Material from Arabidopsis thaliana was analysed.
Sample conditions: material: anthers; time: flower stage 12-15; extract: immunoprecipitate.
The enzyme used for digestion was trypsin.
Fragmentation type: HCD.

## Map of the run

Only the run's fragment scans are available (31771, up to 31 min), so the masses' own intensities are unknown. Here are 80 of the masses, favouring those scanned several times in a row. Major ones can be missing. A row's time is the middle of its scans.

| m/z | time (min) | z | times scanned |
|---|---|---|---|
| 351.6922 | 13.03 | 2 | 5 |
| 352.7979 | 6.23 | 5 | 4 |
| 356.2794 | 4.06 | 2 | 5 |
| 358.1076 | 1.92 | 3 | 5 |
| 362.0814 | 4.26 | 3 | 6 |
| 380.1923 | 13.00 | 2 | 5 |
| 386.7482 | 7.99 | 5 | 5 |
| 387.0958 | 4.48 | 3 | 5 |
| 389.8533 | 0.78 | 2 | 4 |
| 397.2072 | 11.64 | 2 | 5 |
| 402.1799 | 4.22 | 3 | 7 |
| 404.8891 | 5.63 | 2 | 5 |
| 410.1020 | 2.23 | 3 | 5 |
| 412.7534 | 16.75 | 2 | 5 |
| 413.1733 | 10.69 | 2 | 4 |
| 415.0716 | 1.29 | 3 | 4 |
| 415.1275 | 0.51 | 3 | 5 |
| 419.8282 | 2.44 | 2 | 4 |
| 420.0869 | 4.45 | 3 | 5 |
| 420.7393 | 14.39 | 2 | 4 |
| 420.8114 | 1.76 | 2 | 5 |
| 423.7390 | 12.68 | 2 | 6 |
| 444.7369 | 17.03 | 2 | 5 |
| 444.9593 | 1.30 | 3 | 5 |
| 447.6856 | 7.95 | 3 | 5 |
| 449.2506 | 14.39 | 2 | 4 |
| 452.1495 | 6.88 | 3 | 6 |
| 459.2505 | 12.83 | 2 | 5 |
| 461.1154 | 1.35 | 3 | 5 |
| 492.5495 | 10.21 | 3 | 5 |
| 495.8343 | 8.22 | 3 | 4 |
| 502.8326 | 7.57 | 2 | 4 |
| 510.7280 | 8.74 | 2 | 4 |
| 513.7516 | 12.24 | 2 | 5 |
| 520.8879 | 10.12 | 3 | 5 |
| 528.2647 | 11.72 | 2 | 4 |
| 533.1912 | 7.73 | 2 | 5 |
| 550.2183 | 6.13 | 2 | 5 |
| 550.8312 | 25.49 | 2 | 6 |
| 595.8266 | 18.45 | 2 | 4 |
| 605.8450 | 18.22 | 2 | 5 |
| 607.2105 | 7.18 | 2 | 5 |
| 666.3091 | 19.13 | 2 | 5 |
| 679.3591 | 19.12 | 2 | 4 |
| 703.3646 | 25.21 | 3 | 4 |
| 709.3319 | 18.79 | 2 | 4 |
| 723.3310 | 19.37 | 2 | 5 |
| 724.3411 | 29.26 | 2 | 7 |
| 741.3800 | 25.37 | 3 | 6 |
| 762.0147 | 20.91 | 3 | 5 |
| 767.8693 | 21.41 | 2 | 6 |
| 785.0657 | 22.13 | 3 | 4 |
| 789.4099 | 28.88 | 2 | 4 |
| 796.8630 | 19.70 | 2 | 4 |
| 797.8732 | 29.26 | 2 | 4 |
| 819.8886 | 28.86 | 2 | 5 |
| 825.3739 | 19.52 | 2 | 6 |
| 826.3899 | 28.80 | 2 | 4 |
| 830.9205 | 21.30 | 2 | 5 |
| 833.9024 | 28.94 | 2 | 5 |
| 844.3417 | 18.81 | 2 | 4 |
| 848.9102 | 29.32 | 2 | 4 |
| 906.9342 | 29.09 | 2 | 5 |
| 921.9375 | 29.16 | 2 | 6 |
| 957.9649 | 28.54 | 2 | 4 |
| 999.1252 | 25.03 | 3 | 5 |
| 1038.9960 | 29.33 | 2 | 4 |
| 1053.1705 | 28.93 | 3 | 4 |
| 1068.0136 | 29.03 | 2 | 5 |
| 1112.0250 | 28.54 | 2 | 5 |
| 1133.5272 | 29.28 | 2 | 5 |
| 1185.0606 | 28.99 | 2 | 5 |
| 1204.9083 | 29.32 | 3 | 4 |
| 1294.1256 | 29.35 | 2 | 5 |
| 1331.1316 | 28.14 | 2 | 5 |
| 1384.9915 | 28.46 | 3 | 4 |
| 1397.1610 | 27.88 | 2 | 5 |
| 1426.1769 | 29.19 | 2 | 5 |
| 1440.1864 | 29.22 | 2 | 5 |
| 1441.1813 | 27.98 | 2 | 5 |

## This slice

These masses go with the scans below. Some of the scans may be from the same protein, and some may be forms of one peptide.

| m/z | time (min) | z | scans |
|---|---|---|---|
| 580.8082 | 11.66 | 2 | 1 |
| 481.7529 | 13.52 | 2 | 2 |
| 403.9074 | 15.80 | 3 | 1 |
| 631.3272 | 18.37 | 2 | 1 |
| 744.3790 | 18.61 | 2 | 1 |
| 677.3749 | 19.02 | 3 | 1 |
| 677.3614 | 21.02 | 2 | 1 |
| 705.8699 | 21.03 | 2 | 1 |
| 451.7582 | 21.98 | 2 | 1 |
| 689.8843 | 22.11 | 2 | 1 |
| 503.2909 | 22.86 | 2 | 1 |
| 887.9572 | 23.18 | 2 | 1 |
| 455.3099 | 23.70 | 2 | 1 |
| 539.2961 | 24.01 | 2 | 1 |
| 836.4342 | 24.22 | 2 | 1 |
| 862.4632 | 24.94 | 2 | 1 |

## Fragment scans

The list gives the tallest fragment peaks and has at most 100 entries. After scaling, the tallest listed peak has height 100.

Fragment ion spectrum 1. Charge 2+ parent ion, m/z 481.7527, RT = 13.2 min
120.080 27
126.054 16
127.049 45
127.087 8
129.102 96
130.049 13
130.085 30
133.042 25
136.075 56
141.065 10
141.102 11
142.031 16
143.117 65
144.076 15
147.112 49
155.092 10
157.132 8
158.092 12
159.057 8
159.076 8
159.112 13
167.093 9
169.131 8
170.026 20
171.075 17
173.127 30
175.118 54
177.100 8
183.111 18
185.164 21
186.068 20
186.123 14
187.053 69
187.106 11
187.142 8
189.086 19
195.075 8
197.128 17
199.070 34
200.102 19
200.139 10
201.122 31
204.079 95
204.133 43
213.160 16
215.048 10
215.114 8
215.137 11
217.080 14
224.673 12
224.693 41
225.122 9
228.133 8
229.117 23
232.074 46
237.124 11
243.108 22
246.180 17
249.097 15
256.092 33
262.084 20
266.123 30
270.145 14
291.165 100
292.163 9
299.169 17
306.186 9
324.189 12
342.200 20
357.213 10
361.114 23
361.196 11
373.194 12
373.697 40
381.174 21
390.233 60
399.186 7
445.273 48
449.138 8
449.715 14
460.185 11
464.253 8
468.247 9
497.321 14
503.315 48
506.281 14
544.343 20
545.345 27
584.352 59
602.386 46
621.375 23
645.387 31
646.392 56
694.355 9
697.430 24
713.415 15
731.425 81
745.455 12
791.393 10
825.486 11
Assignment: GC[Propionamide]EVIVSGK
Match probability: 0.75
Runners-up: something else - 0.25
Protein: Small ribosomal subunit protein uS3z (RPS3A, Q9SIP7) (or a close relative), if the peptide is right
Assignments:
- 129.102: y1-H2O
- 130.085: y1-NH3
- 147.112: y1
- 186.123: y2-H2O
- 187.106: y2-NH3
- 204.079: a2
- 204.133: y2
- 232.074: b2
- 291.165: y3
- 324.189: int. EVI-H2O
- 342.200: int. EVI
- 357.213: y7-H2O++
- 361.114: b3
- 390.233: y4
- 460.185: b4
- 503.315: y5
- 602.386: y6
- 713.415: y7-H2O
- 731.425: y7

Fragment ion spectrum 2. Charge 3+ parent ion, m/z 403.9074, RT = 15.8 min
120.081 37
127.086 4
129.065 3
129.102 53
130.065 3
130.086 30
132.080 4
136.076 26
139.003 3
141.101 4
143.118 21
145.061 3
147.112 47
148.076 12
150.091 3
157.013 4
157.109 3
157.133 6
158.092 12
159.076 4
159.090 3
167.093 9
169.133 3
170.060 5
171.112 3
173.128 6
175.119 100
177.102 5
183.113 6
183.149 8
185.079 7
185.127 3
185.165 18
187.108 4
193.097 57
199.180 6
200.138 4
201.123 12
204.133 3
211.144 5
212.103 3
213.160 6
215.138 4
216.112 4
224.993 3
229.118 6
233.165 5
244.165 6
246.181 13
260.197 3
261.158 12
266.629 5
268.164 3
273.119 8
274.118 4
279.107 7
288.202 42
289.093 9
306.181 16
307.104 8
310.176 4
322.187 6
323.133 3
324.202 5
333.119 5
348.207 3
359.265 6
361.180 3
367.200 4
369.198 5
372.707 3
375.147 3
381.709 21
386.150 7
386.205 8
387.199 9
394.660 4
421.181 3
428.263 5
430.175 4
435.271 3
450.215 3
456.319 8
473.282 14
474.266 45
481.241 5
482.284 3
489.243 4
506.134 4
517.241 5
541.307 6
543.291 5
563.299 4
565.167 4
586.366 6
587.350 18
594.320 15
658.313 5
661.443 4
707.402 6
Assignment: KPEH[Carbamidomethyl]IIIFR
Match probability: 0.60
Runners-up: something else - 0.40
Protein: Protein argonaute 4 (AGO4, Q9ZVD5) (or a close relative), if the peptide is right
Assignments:
- 120.081: imm F
- 157.109: y1-H2O
- 158.092: y1-NH3
- 175.119: y1
- 266.629: b4-NH3++
- 322.187: y2
- 428.263: y6++
- 435.271: y3
- 541.307: y8++
- 661.443: y5

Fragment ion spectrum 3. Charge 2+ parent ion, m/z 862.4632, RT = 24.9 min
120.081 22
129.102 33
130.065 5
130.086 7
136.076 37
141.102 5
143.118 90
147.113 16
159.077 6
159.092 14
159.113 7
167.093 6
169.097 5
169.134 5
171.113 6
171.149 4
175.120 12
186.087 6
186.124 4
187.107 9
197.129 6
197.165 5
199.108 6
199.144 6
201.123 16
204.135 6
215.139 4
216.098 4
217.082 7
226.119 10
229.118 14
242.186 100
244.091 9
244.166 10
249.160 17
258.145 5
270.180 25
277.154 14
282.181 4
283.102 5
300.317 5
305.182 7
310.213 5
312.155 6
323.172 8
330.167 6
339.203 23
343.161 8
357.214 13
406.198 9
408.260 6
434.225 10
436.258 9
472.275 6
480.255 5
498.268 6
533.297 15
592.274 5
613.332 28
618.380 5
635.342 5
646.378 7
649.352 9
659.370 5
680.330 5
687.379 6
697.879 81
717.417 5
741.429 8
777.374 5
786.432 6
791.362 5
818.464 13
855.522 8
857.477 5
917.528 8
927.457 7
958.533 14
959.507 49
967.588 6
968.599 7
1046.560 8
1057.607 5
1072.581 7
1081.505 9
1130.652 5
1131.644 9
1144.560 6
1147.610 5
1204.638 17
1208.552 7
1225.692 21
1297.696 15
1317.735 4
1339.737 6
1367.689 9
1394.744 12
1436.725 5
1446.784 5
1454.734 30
Assignment: [Carbamidomethyl]-LVSYGTEVTAIVETGK
Match probability: 0.80
Runners-up: something else - 0.20
Protein: Uncharacterized protein (AXX17_At1g09210, A0A178W8C5), if the peptide is right
Assignments:
- 129.102: y1-H2O
- 130.086: y1-NH3
- 136.076: imm Y
- 143.118: a1
- 147.113: y1
- 171.113: b1
- 186.124: y2-H2O
- 187.107: y2-NH3
- 204.135: y2
- 242.186: a2
- 270.180: b2
- 305.182: y3
- 312.155: int. TEV-H2O
- 330.167: int. TEV
- 339.203: b3-H2O
- 357.214: b3
- 434.225: y4
- 533.297: y5
- 646.378: y6
- 717.417: y7
- 818.464: y8
- 917.528: y9
- 1046.560: y10
- 1147.610: y11
- 1204.638: y12
- 1367.689: y13
- 1436.725: y14-H2O
- 1454.734: y14

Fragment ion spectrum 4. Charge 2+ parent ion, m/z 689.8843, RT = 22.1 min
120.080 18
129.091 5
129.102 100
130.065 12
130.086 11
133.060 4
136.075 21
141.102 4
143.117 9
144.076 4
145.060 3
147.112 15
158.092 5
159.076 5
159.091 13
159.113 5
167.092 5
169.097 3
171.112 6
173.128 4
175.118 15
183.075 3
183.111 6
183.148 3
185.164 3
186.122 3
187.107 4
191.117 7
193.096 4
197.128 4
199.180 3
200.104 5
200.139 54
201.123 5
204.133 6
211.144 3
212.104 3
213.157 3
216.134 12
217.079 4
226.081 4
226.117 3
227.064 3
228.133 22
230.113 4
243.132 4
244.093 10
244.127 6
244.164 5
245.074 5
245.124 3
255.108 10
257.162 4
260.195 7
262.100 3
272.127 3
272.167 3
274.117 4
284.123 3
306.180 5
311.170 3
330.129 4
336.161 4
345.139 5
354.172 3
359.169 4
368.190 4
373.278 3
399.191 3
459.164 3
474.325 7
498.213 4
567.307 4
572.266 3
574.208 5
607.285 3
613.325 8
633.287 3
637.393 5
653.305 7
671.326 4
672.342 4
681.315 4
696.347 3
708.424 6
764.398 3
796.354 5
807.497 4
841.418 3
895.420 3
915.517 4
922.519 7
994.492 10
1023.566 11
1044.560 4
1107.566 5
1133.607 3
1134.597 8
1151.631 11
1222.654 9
Assignment: [Carbamidomethyl]-VAQTDVAYTLIK
Match probability: 0.85
Runners-up: something else - 0.15
Protein: Protein PLASTID TRANSCRIPTIONALLY ACTIVE 16, chloroplastic (PTAC16, Q9STF2)
Assignments:
- 129.102: a1
- 130.086: y1-NH3
- 136.075: imm Y
- 143.117: int. VA-CO
- 147.112: y1
- 171.112: int. VA
- 200.139: a2
- 217.079: int. TD
- 228.133: b2
- 230.113: int. QT
- 260.195: y2
- 345.139: int. QTD
- 373.278: y3
- 474.325: y4
- 567.307: y10-H2O++
- 572.266: b5
- 637.393: y5
- 671.326: b6
- 708.424: y6
- 807.497: y7
- 922.519: y8
- 1023.566: y9
- 1133.607: y10-H2O
- 1134.597: y10-NH3
- 1151.631: y10
- 1222.654: y11

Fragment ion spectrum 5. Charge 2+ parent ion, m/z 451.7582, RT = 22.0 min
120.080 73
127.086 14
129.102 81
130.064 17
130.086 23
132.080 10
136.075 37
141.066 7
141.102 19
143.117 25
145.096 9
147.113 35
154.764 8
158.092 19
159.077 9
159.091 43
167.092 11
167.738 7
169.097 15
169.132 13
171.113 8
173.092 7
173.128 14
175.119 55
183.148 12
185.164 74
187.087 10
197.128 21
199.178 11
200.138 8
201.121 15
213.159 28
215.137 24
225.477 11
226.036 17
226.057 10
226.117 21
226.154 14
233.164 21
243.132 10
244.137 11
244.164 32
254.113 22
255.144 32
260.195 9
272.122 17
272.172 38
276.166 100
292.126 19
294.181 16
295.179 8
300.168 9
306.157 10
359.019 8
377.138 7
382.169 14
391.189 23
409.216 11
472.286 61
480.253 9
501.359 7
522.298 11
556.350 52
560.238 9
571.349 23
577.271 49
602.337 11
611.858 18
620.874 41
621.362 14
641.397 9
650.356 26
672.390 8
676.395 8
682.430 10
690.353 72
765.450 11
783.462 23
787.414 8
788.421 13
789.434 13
Assignment: LVIWDTR
Match probability: 0.99
Runners-up: none
Protein: WD-40 repeat-containing protein MSI2 (MSI2, O22468)
Assignments:
- 158.092: y1-NH3
- 159.091: imm W
- 175.119: y1
- 185.164: a2
- 213.159: b2
- 276.166: y2
- 391.189: y3
- 560.238: y4-NH3
- 577.271: y4
- 690.353: y5

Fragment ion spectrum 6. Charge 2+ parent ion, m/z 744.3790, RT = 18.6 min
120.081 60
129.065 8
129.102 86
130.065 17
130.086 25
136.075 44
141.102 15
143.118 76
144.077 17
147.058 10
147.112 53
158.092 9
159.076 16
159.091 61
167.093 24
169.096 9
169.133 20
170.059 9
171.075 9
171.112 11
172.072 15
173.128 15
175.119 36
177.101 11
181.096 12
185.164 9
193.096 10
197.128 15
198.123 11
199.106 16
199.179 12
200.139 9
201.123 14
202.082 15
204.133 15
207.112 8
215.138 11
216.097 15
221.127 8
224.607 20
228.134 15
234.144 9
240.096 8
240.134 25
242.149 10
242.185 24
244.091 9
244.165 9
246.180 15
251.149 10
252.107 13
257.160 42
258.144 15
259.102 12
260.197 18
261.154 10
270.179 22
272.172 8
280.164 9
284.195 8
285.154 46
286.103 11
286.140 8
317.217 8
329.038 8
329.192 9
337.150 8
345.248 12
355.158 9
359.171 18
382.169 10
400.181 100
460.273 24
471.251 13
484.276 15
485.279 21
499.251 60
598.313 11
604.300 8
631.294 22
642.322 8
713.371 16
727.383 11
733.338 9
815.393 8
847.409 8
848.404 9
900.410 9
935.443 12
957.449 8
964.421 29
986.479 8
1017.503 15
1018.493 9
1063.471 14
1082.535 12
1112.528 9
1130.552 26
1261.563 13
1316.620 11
Assignment: LLPTVGC[Propionamide]EADAATR
Match probability: 0.40
Runners-up: something else - 0.60
Protein: N-acyl-aliphatic-L-amino acid amidohydrolase (F20D10.340, Q9SZM2), if the peptide is right
Assignments:
- 158.092: y1-NH3
- 175.119: y1
- 199.179: a2
- 329.192: y3-H2O
- 604.300: y6
- 631.294: y12++
- 733.338: y7
- 964.421: y9
- 1063.471: y10
- 1261.563: y12

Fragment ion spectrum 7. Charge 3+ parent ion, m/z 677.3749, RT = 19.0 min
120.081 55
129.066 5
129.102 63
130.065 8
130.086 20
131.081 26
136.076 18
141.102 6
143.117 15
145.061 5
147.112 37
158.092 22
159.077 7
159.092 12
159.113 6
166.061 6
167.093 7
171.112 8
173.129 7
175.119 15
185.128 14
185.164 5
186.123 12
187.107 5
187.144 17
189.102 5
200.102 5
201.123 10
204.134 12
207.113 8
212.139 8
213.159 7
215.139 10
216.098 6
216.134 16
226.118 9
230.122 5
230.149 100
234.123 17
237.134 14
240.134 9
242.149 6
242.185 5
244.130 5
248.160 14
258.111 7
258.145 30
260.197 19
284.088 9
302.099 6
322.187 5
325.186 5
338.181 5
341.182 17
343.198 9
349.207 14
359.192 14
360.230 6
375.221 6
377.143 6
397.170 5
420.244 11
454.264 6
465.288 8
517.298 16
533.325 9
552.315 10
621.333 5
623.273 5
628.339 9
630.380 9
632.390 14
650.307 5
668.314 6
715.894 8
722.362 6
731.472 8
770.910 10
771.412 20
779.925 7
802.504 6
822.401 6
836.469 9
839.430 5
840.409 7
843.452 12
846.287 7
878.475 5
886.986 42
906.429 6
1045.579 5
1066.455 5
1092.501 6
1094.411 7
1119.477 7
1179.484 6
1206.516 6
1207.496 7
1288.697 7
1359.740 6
Assignment: [Carbamidomethyl]-TVTIQAADKDQAVVLATTK
Match probability: 0.85
Runners-up: something else - 0.15
Protein: Large ribosomal subunit protein eL28z (RPL28A, O82204)
Assignments:
- 129.102: y1-H2O
- 130.086: y1-NH3
- 131.081: a1
- 143.117: int. AV-CO
- 147.112: y1
- 159.077: b1
- 171.112: int. AV
- 173.129: int. VT-CO
- 185.128: int. LA
- 185.164: int. VL-CO
- 187.144: int. TI-CO
- 200.102: int. QA
- 201.123: int. VT
- 213.159: int. VL
- 215.139: int. TI
- 216.134: int. DK-CO
- 230.149: a2
- 240.134: b2-H2O
- 242.149: int. IQ
- 244.130: int. DK
- 248.160: y2
- 258.145: b2
- 325.186: int. TIQ-H2O
- 341.182: b3-H2O
- 343.198: int. TIQ
- 349.207: y3
- 359.192: b3
- 420.244: y4
- 454.264: b4-H2O
- 533.325: y5
- 632.390: y6
- 715.894: y14++
- 731.472: y7
- 770.910: y15-H2O++
- 771.412: y15-NH3++
- 779.925: y15++
- 802.504: y8
- 836.469: y16++
- 839.430: b8-H2O
- 840.409: b8-NH3
- 878.475: y17-NH3++
- 886.986: y17++
- 1045.579: y10
- 1288.697: y12
- 1359.740: y13

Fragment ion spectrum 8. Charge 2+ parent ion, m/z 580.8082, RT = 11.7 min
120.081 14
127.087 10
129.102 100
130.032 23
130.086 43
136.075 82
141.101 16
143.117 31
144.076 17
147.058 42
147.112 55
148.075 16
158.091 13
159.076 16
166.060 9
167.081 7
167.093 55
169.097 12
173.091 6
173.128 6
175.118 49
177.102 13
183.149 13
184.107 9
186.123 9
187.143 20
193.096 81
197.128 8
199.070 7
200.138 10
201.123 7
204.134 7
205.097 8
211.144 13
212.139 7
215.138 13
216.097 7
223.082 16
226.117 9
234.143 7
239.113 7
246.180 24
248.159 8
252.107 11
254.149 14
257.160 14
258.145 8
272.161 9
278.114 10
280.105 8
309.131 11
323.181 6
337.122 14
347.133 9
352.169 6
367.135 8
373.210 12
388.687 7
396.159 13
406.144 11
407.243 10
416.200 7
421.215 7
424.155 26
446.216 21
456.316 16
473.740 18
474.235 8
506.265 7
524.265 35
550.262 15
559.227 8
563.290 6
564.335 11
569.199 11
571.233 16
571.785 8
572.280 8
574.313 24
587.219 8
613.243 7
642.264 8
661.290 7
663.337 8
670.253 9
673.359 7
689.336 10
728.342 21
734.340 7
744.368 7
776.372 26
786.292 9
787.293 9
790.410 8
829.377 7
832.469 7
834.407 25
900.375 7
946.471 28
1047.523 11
Assignment: ITGLSDKPC[Propionamide]R
Match probability: 0.75
Runners-up: something else - 0.25
Protein: Protein argonaute 4 (AGO4, Q9ZVD5), if the peptide is right
Assignments:
- 158.091: y1-NH3
- 175.118: y1
- 187.143: a2
- 197.128: b2-H2O
- 215.138: b2
- 254.149: b3-H2O
- 272.161: b3
- 388.687: y6++
- 446.216: y3
- 473.740: y8++
- 524.265: y9++
- 574.313: y4
- 689.336: y5
- 776.372: y6
- 946.471: y8
- 1047.523: y9

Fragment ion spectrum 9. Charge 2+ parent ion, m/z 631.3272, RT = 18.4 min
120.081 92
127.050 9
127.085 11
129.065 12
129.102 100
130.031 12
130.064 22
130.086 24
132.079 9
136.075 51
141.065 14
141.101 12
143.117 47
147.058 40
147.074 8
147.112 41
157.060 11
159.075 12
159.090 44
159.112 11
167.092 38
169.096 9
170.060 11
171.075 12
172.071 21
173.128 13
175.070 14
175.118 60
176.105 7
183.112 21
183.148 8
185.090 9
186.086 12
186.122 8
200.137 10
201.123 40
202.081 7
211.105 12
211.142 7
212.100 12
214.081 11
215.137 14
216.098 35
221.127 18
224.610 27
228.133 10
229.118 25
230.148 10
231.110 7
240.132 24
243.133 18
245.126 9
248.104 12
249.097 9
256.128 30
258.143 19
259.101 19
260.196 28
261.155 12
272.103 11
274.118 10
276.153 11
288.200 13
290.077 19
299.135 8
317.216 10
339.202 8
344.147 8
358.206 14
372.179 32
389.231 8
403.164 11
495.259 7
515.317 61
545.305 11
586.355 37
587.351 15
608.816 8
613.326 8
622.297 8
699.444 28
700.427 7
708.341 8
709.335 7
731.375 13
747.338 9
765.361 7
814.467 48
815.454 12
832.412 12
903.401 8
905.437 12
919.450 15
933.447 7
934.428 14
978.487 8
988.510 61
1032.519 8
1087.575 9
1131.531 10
Assignment: SSVC[Propionamide]DIAPTGLK
Match probability: 0.90
Runners-up: none
Protein: Tubulin beta-9 chain (TUBB9, P29517)
Assignments:
- 129.102: y1-H2O
- 130.086: y1-NH3
- 147.074: a2
- 147.112: y1
- 157.060: b2-H2O
- 175.070: b2
- 256.128: b3-H2O
- 260.196: y2
- 317.216: y3
- 403.164: int. C[Propionamide]DI
- 515.317: y5
- 586.355: y6
- 699.444: y7
- 747.338: b7
- 814.467: y8
- 988.510: y9
- 1087.575: y10

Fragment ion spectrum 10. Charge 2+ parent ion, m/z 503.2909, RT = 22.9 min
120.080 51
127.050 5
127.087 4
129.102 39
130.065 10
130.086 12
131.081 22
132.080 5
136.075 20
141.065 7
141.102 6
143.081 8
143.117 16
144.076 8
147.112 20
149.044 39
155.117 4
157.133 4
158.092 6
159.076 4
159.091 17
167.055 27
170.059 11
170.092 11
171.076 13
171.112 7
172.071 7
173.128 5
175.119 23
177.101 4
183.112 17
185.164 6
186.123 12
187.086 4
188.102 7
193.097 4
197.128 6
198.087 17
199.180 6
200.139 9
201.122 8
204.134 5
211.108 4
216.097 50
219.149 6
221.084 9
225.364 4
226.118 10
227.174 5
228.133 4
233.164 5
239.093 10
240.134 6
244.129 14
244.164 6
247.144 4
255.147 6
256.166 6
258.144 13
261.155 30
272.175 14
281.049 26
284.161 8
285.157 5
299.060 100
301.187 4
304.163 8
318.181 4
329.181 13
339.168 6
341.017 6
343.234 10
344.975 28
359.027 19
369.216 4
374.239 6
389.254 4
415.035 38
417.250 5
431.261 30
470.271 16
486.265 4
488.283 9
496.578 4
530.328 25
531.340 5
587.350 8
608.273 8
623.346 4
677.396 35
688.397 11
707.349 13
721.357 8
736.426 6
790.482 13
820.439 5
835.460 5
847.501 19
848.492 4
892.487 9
Assignment: [Carbamidomethyl]-TGLFVGLNK
Match probability: 0.90
Runners-up: none
Protein: Large ribosomal subunit protein eL36x (RPL36C, Q9LZ57) (or a close relative)
Assignments:
- 120.080: imm F
- 129.102: y1-H2O
- 130.086: y1-NH3
- 131.081: a1
- 147.112: y1
- 159.076: b1
- 188.102: a2
- 198.087: b2-H2O
- 216.097: b2
- 244.129: y2-NH3
- 261.155: y2
- 285.157: int. GLN
- 301.187: a3
- 304.163: int. FVG
- 318.181: int. GLF
- 329.181: b3
- 374.239: y3
- 417.250: int. GLFV
- 431.261: y4
- 530.328: y5
- 677.396: y6
- 790.482: y7
- 847.501: y8

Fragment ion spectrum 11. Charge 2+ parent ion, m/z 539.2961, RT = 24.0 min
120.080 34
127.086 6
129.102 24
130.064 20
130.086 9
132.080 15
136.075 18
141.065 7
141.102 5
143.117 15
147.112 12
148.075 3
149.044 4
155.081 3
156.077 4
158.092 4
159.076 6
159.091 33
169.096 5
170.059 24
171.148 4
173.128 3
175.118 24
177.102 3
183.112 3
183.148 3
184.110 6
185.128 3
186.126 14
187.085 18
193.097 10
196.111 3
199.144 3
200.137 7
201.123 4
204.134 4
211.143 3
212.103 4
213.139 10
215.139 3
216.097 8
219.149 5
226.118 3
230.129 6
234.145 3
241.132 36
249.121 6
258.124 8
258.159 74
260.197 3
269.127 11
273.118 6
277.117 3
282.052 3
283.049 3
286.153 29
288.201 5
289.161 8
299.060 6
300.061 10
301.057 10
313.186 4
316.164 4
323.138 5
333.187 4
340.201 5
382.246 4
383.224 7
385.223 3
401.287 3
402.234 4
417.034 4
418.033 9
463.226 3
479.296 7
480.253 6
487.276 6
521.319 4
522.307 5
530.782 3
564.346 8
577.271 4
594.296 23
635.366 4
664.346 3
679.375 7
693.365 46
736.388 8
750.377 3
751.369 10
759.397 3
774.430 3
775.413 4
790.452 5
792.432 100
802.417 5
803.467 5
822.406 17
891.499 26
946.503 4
Assignment: WVVVNFSAR
Match probability: 0.99
Runners-up: none
Protein: Protein argonaute 4 (AGO4, Q9ZVD5)
Assignments:
- 120.080: imm F
- 141.065: int. SA-H2O
- 158.092: y1-NH3
- 159.076: int. SA
- 159.091: imm W
- 171.148: int. VV-CO
- 175.118: y1
- 199.144: int. VV
- 258.159: a2
- 286.153: b2
- 313.186: int. VVN
- 316.164: y3-NH3
- 333.187: y3
- 385.223: b3
- 463.226: y4-NH3
- 480.253: y4
- 530.782: precursor-NH3++
- 577.271: y5-NH3
- 594.296: y5
- 693.365: y6
- 775.413: y7-NH3
- 792.432: y7
- 891.499: y8

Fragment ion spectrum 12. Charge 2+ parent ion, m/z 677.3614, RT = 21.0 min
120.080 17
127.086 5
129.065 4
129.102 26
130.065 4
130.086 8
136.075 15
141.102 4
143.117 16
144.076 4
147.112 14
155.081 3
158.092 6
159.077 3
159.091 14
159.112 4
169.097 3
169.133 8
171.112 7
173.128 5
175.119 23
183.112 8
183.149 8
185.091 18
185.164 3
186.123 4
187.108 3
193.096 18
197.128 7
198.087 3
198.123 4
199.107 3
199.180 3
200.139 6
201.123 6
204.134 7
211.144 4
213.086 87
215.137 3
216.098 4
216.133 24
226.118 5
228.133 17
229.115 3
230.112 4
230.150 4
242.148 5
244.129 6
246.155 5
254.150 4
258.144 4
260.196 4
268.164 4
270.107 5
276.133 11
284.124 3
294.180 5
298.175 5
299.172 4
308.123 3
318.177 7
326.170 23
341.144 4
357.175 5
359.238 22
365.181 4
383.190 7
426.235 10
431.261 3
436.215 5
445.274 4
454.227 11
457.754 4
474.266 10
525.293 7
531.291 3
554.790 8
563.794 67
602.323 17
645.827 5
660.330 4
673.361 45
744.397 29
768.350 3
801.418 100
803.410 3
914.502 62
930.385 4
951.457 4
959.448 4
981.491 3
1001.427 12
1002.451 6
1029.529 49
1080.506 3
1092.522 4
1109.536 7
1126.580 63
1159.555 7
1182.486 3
Assignment: AGVPDLGAAQDLAR
Match probability: 0.99
Runners-up: none
Protein: Protein PLASTID TRANSCRIPTIONALLY ACTIVE 16, chloroplastic (PTAC16, Q9STF2)
Assignments:
- 129.065: b2
- 143.117: int. LG-CO
- 158.092: y1-NH3
- 169.133: int. VP-CO
- 171.112: int. LG
- 175.119: y1
- 185.091: int. PD-CO
- 197.128: int. VP
- 200.139: a3
- 213.086: int. PD
- 228.133: b3
- 242.148: int. LGA
- 246.155: y2
- 254.150: int. GVP
- 326.170: int. PDL
- 357.175: int. QDL
- 359.238: y3
- 383.190: int. PDLG
- 454.227: int. PDLGA
- 457.754: y9++
- 474.266: y4
- 554.790: y11-H2O++
- 563.794: y11++
- 602.323: y5
- 673.361: y6
- 744.397: y7
- 801.418: y8
- 914.502: y9
- 1029.529: y10
- 1126.580: y11

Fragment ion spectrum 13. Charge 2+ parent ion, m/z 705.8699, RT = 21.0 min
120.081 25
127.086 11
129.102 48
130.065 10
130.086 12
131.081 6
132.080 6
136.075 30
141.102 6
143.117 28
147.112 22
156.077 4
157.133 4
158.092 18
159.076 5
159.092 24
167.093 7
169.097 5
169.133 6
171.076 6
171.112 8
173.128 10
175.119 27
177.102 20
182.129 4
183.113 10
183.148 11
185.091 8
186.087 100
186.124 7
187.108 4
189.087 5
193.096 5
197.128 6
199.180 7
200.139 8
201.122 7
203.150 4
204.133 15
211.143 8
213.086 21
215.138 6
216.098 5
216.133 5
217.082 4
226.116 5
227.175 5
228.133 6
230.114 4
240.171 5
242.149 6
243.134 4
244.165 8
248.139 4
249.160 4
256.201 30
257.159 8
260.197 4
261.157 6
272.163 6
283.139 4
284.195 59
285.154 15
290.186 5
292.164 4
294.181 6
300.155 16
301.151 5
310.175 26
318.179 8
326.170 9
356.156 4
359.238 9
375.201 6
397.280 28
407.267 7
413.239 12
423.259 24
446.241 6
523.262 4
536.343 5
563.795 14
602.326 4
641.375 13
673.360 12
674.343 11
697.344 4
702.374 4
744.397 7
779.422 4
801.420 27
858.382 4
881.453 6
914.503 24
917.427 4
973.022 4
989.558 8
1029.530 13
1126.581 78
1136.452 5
Compared with scan 12, the neutral mass is about 57.02 Da heavier. The peaks in common include that scan's y5, y6, y7, y8, y9, y10, y11 and y11++. Shifted by that mass: scan 12's b2 to 186.087, b3 to 285.154.
Assignment: [Carbamidomethyl]-AGVPDLGAAQDLAR
Match probability: 0.70
Runners-up: something else - 0.30
Protein: Protein PLASTID TRANSCRIPTIONALLY ACTIVE 16, chloroplastic (PTAC16, Q9STF2), if the peptide is right
Assignments:
- 158.092: a2
- 175.119: y1
- 186.087: b2
- 242.149: int. LGA
- 257.159: a3
- 285.154: b3
- 300.155: int. DLA
- 326.170: int. PDL
- 359.238: y3
- 563.795: y11++
- 602.326: y5
- 673.360: y6
- 744.397: y7
- 801.420: y8
- 914.503: y9
- 1029.530: y10
- 1126.581: y11

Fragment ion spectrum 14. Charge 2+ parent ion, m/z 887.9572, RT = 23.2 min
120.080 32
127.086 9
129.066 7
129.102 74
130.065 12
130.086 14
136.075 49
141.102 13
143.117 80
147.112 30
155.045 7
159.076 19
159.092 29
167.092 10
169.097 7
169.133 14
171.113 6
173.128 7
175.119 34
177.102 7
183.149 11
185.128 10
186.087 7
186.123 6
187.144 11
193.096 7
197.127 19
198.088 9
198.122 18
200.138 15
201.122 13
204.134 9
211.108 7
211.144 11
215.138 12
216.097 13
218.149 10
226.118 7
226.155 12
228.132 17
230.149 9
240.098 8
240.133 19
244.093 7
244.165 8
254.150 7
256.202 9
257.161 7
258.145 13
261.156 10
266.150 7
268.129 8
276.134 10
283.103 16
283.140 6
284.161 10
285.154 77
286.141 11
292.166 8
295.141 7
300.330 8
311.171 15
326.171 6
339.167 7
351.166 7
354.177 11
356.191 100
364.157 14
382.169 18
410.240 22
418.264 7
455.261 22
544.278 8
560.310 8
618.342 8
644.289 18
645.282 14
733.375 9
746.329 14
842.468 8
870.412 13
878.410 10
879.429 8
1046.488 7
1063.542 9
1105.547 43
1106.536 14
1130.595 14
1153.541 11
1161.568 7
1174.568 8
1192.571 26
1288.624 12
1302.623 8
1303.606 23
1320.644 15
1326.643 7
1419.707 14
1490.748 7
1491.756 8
Assignment: [Carbamidomethyl]-LNAVQSPFQDAESIAK
Match probability: 0.80
Runners-up: something else - 0.20
Protein: Protein PLASTID TRANSCRIPTIONALLY ACTIVE 16, chloroplastic (PTAC16, Q9STF2), if the peptide is right
Assignments:
- 120.080: imm F
- 129.102: y1-H2O
- 130.086: y1-NH3
- 143.117: a1
- 147.112: y1
- 171.113: b1
- 200.138: y2-H2O
- 201.122: y2-NH3
- 218.149: y2
- 257.161: a2
- 268.129: b2-NH3
- 285.154: b2
- 339.167: b3-NH3
- 356.191: b3
- 418.264: y4
- 455.261: b4
- 544.278: y10-H2O++
- 618.342: y6
- 733.375: y7
- 879.429: precursor-NH3++
- 1105.547: y10
- 1174.568: y11-H2O
- 1192.571: y11
- 1302.623: y12-H2O
- 1303.606: y12-NH3
- 1320.644: y12
- 1419.707: y13
- 1490.748: y14
- 1491.756: y14 isotope

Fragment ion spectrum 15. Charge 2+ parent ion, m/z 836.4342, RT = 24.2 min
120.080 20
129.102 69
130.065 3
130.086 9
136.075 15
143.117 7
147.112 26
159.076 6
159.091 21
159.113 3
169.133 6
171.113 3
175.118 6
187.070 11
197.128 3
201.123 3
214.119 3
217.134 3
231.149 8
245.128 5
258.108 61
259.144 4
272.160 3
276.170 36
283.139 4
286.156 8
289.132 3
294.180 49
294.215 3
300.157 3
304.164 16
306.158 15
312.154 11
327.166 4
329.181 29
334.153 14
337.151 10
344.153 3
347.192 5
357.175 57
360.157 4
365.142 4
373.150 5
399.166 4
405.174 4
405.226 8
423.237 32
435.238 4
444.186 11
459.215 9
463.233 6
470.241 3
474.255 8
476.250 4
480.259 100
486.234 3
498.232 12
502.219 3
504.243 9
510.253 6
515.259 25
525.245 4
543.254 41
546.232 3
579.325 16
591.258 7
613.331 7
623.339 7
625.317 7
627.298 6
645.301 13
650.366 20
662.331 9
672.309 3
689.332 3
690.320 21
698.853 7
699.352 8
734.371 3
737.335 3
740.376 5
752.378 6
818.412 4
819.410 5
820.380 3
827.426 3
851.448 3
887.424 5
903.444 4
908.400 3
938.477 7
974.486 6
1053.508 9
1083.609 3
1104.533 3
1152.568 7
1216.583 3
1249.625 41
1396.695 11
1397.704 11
Assignment: FKFPVDSVELYAEK
Match probability: 0.99
Runners-up: none
Protein: Small ribosomal subunit protein uS3z (RPS3A, Q9SIP7) (or a close relative)
Assignments:
- 120.080: imm F
- 129.102: y1-H2O
- 130.086: y1-NH3
- 136.075: imm Y
- 147.112: y1
- 259.144: b2-NH3
- 276.170: b2
- 312.154: int. PVD
- 329.181: y3-H2O
- 347.192: y3
- 405.226: b3-H2O
- 423.237: b3
- 510.253: y4
- 623.339: y5
- 625.317: y11++
- 627.298: int. PVDSVE
- 698.853: b12++
- 699.352: b12++ isotope
- 734.371: y6-H2O
- 752.378: y6
- 827.426: precursor-H2O++
- 851.448: y7
- 903.444: b8-NH3
- 938.477: y8
- 1053.508: y9
- 1152.568: y10
- 1249.625: y11
- 1396.695: b12
- 1397.704: b12 isotope

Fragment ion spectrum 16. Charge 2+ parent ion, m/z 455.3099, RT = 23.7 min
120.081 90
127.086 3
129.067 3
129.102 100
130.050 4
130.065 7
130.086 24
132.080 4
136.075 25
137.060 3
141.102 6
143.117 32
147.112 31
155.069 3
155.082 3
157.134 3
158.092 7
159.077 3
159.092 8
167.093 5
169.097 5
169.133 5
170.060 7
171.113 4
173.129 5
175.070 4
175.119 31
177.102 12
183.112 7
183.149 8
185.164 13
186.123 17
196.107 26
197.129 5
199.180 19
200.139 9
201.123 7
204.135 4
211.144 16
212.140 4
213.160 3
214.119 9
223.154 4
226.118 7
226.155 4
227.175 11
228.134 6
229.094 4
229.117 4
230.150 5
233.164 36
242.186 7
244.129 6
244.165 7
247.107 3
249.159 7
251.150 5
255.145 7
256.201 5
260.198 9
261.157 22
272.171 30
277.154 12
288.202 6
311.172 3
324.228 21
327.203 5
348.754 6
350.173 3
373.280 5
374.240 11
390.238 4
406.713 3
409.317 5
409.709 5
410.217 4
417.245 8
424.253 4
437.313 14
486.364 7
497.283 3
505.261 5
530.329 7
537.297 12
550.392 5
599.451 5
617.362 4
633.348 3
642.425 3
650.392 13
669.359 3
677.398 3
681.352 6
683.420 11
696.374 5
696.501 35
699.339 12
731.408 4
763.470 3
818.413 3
Assignment: [Formyl]-GKPLLLLK
Match probability: 0.85
Runners-up: GK[Formyl]PLLLLK - 0.05
Too few site-determining ions to place the modification firmly.
Protein: N-acyl-aliphatic-L-amino acid amidohydrolase (F20D10.340, Q9SZM2)
Assignments for the first candidate:
- 129.102: y1-H2O
- 130.086: y1-NH3
- 147.112: y1
- 186.123: a2
- 196.107: b2-H2O
- 214.119: b2
- 242.186: y2-H2O
- 260.198: y2
- 311.172: b3
- 348.754: y6++
- 373.280: y3
- 424.253: b4
- 486.364: y4
- 599.451: y5
- 696.501: y6

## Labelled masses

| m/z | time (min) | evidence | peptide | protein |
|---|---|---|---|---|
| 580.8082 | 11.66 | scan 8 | ITGLSDKPC[Propionamide]R (uncertain) | AGO4, if the peptide is right |
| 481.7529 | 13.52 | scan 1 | GC[Propionamide]EVIVSGK (uncertain) | RPS3A (or a close relative), if the peptide is right |
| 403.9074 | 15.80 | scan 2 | KPEH[Carbamidomethyl]IIIFR (uncertain) | AGO4 (or a close relative), if the peptide is right |
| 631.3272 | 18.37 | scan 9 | SSVC[Propionamide]DIAPTGLK | TUBB9 |
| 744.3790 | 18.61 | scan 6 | LLPTVGC[Propionamide]EADAATR (only a guess) | F20D10.340, if the peptide is right |
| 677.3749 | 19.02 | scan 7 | [Carbamidomethyl]-TVTIQAADKDQAVVLATTK | RPL28A |
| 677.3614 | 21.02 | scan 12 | AGVPDLGAAQDLAR | PTAC16 |
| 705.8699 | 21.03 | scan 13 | [Carbamidomethyl]-AGVPDLGAAQDLAR (uncertain) | PTAC16, if the peptide is right |
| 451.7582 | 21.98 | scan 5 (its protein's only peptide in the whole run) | LVIWDTR | MSI2 (rests on one peptide) |
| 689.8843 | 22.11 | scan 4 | [Carbamidomethyl]-VAQTDVAYTLIK | PTAC16 |
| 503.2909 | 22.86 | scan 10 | [Carbamidomethyl]-TGLFVGLNK | RPL36C (or a close relative) |
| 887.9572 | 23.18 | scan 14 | [Carbamidomethyl]-LNAVQSPFQDAESIAK (uncertain) | PTAC16, if the peptide is right |
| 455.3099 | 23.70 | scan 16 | [Formyl]-GKPLLLLK (site uncertain) | F20D10.340 |
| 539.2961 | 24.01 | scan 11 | WVVVNFSAR | AGO4 |
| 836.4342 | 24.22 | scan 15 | FKFPVDSVELYAEK | RPS3A (or a close relative) |
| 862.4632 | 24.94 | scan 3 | [Carbamidomethyl]-LVSYGTEVTAIVETGK (uncertain) | Uncharacterized protein (A0A178W8C5), if the peptide is right |

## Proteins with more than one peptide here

- Scans 4 and 12: 2 peptides of Protein PLASTID TRANSCRIPTIONALLY ACTIVE 16, chloroplastic (PTAC16, Q9STF2). These scans cover residues 120-133 and 249-260 of its 510 residues. Scans 13 and 14 may belong here too.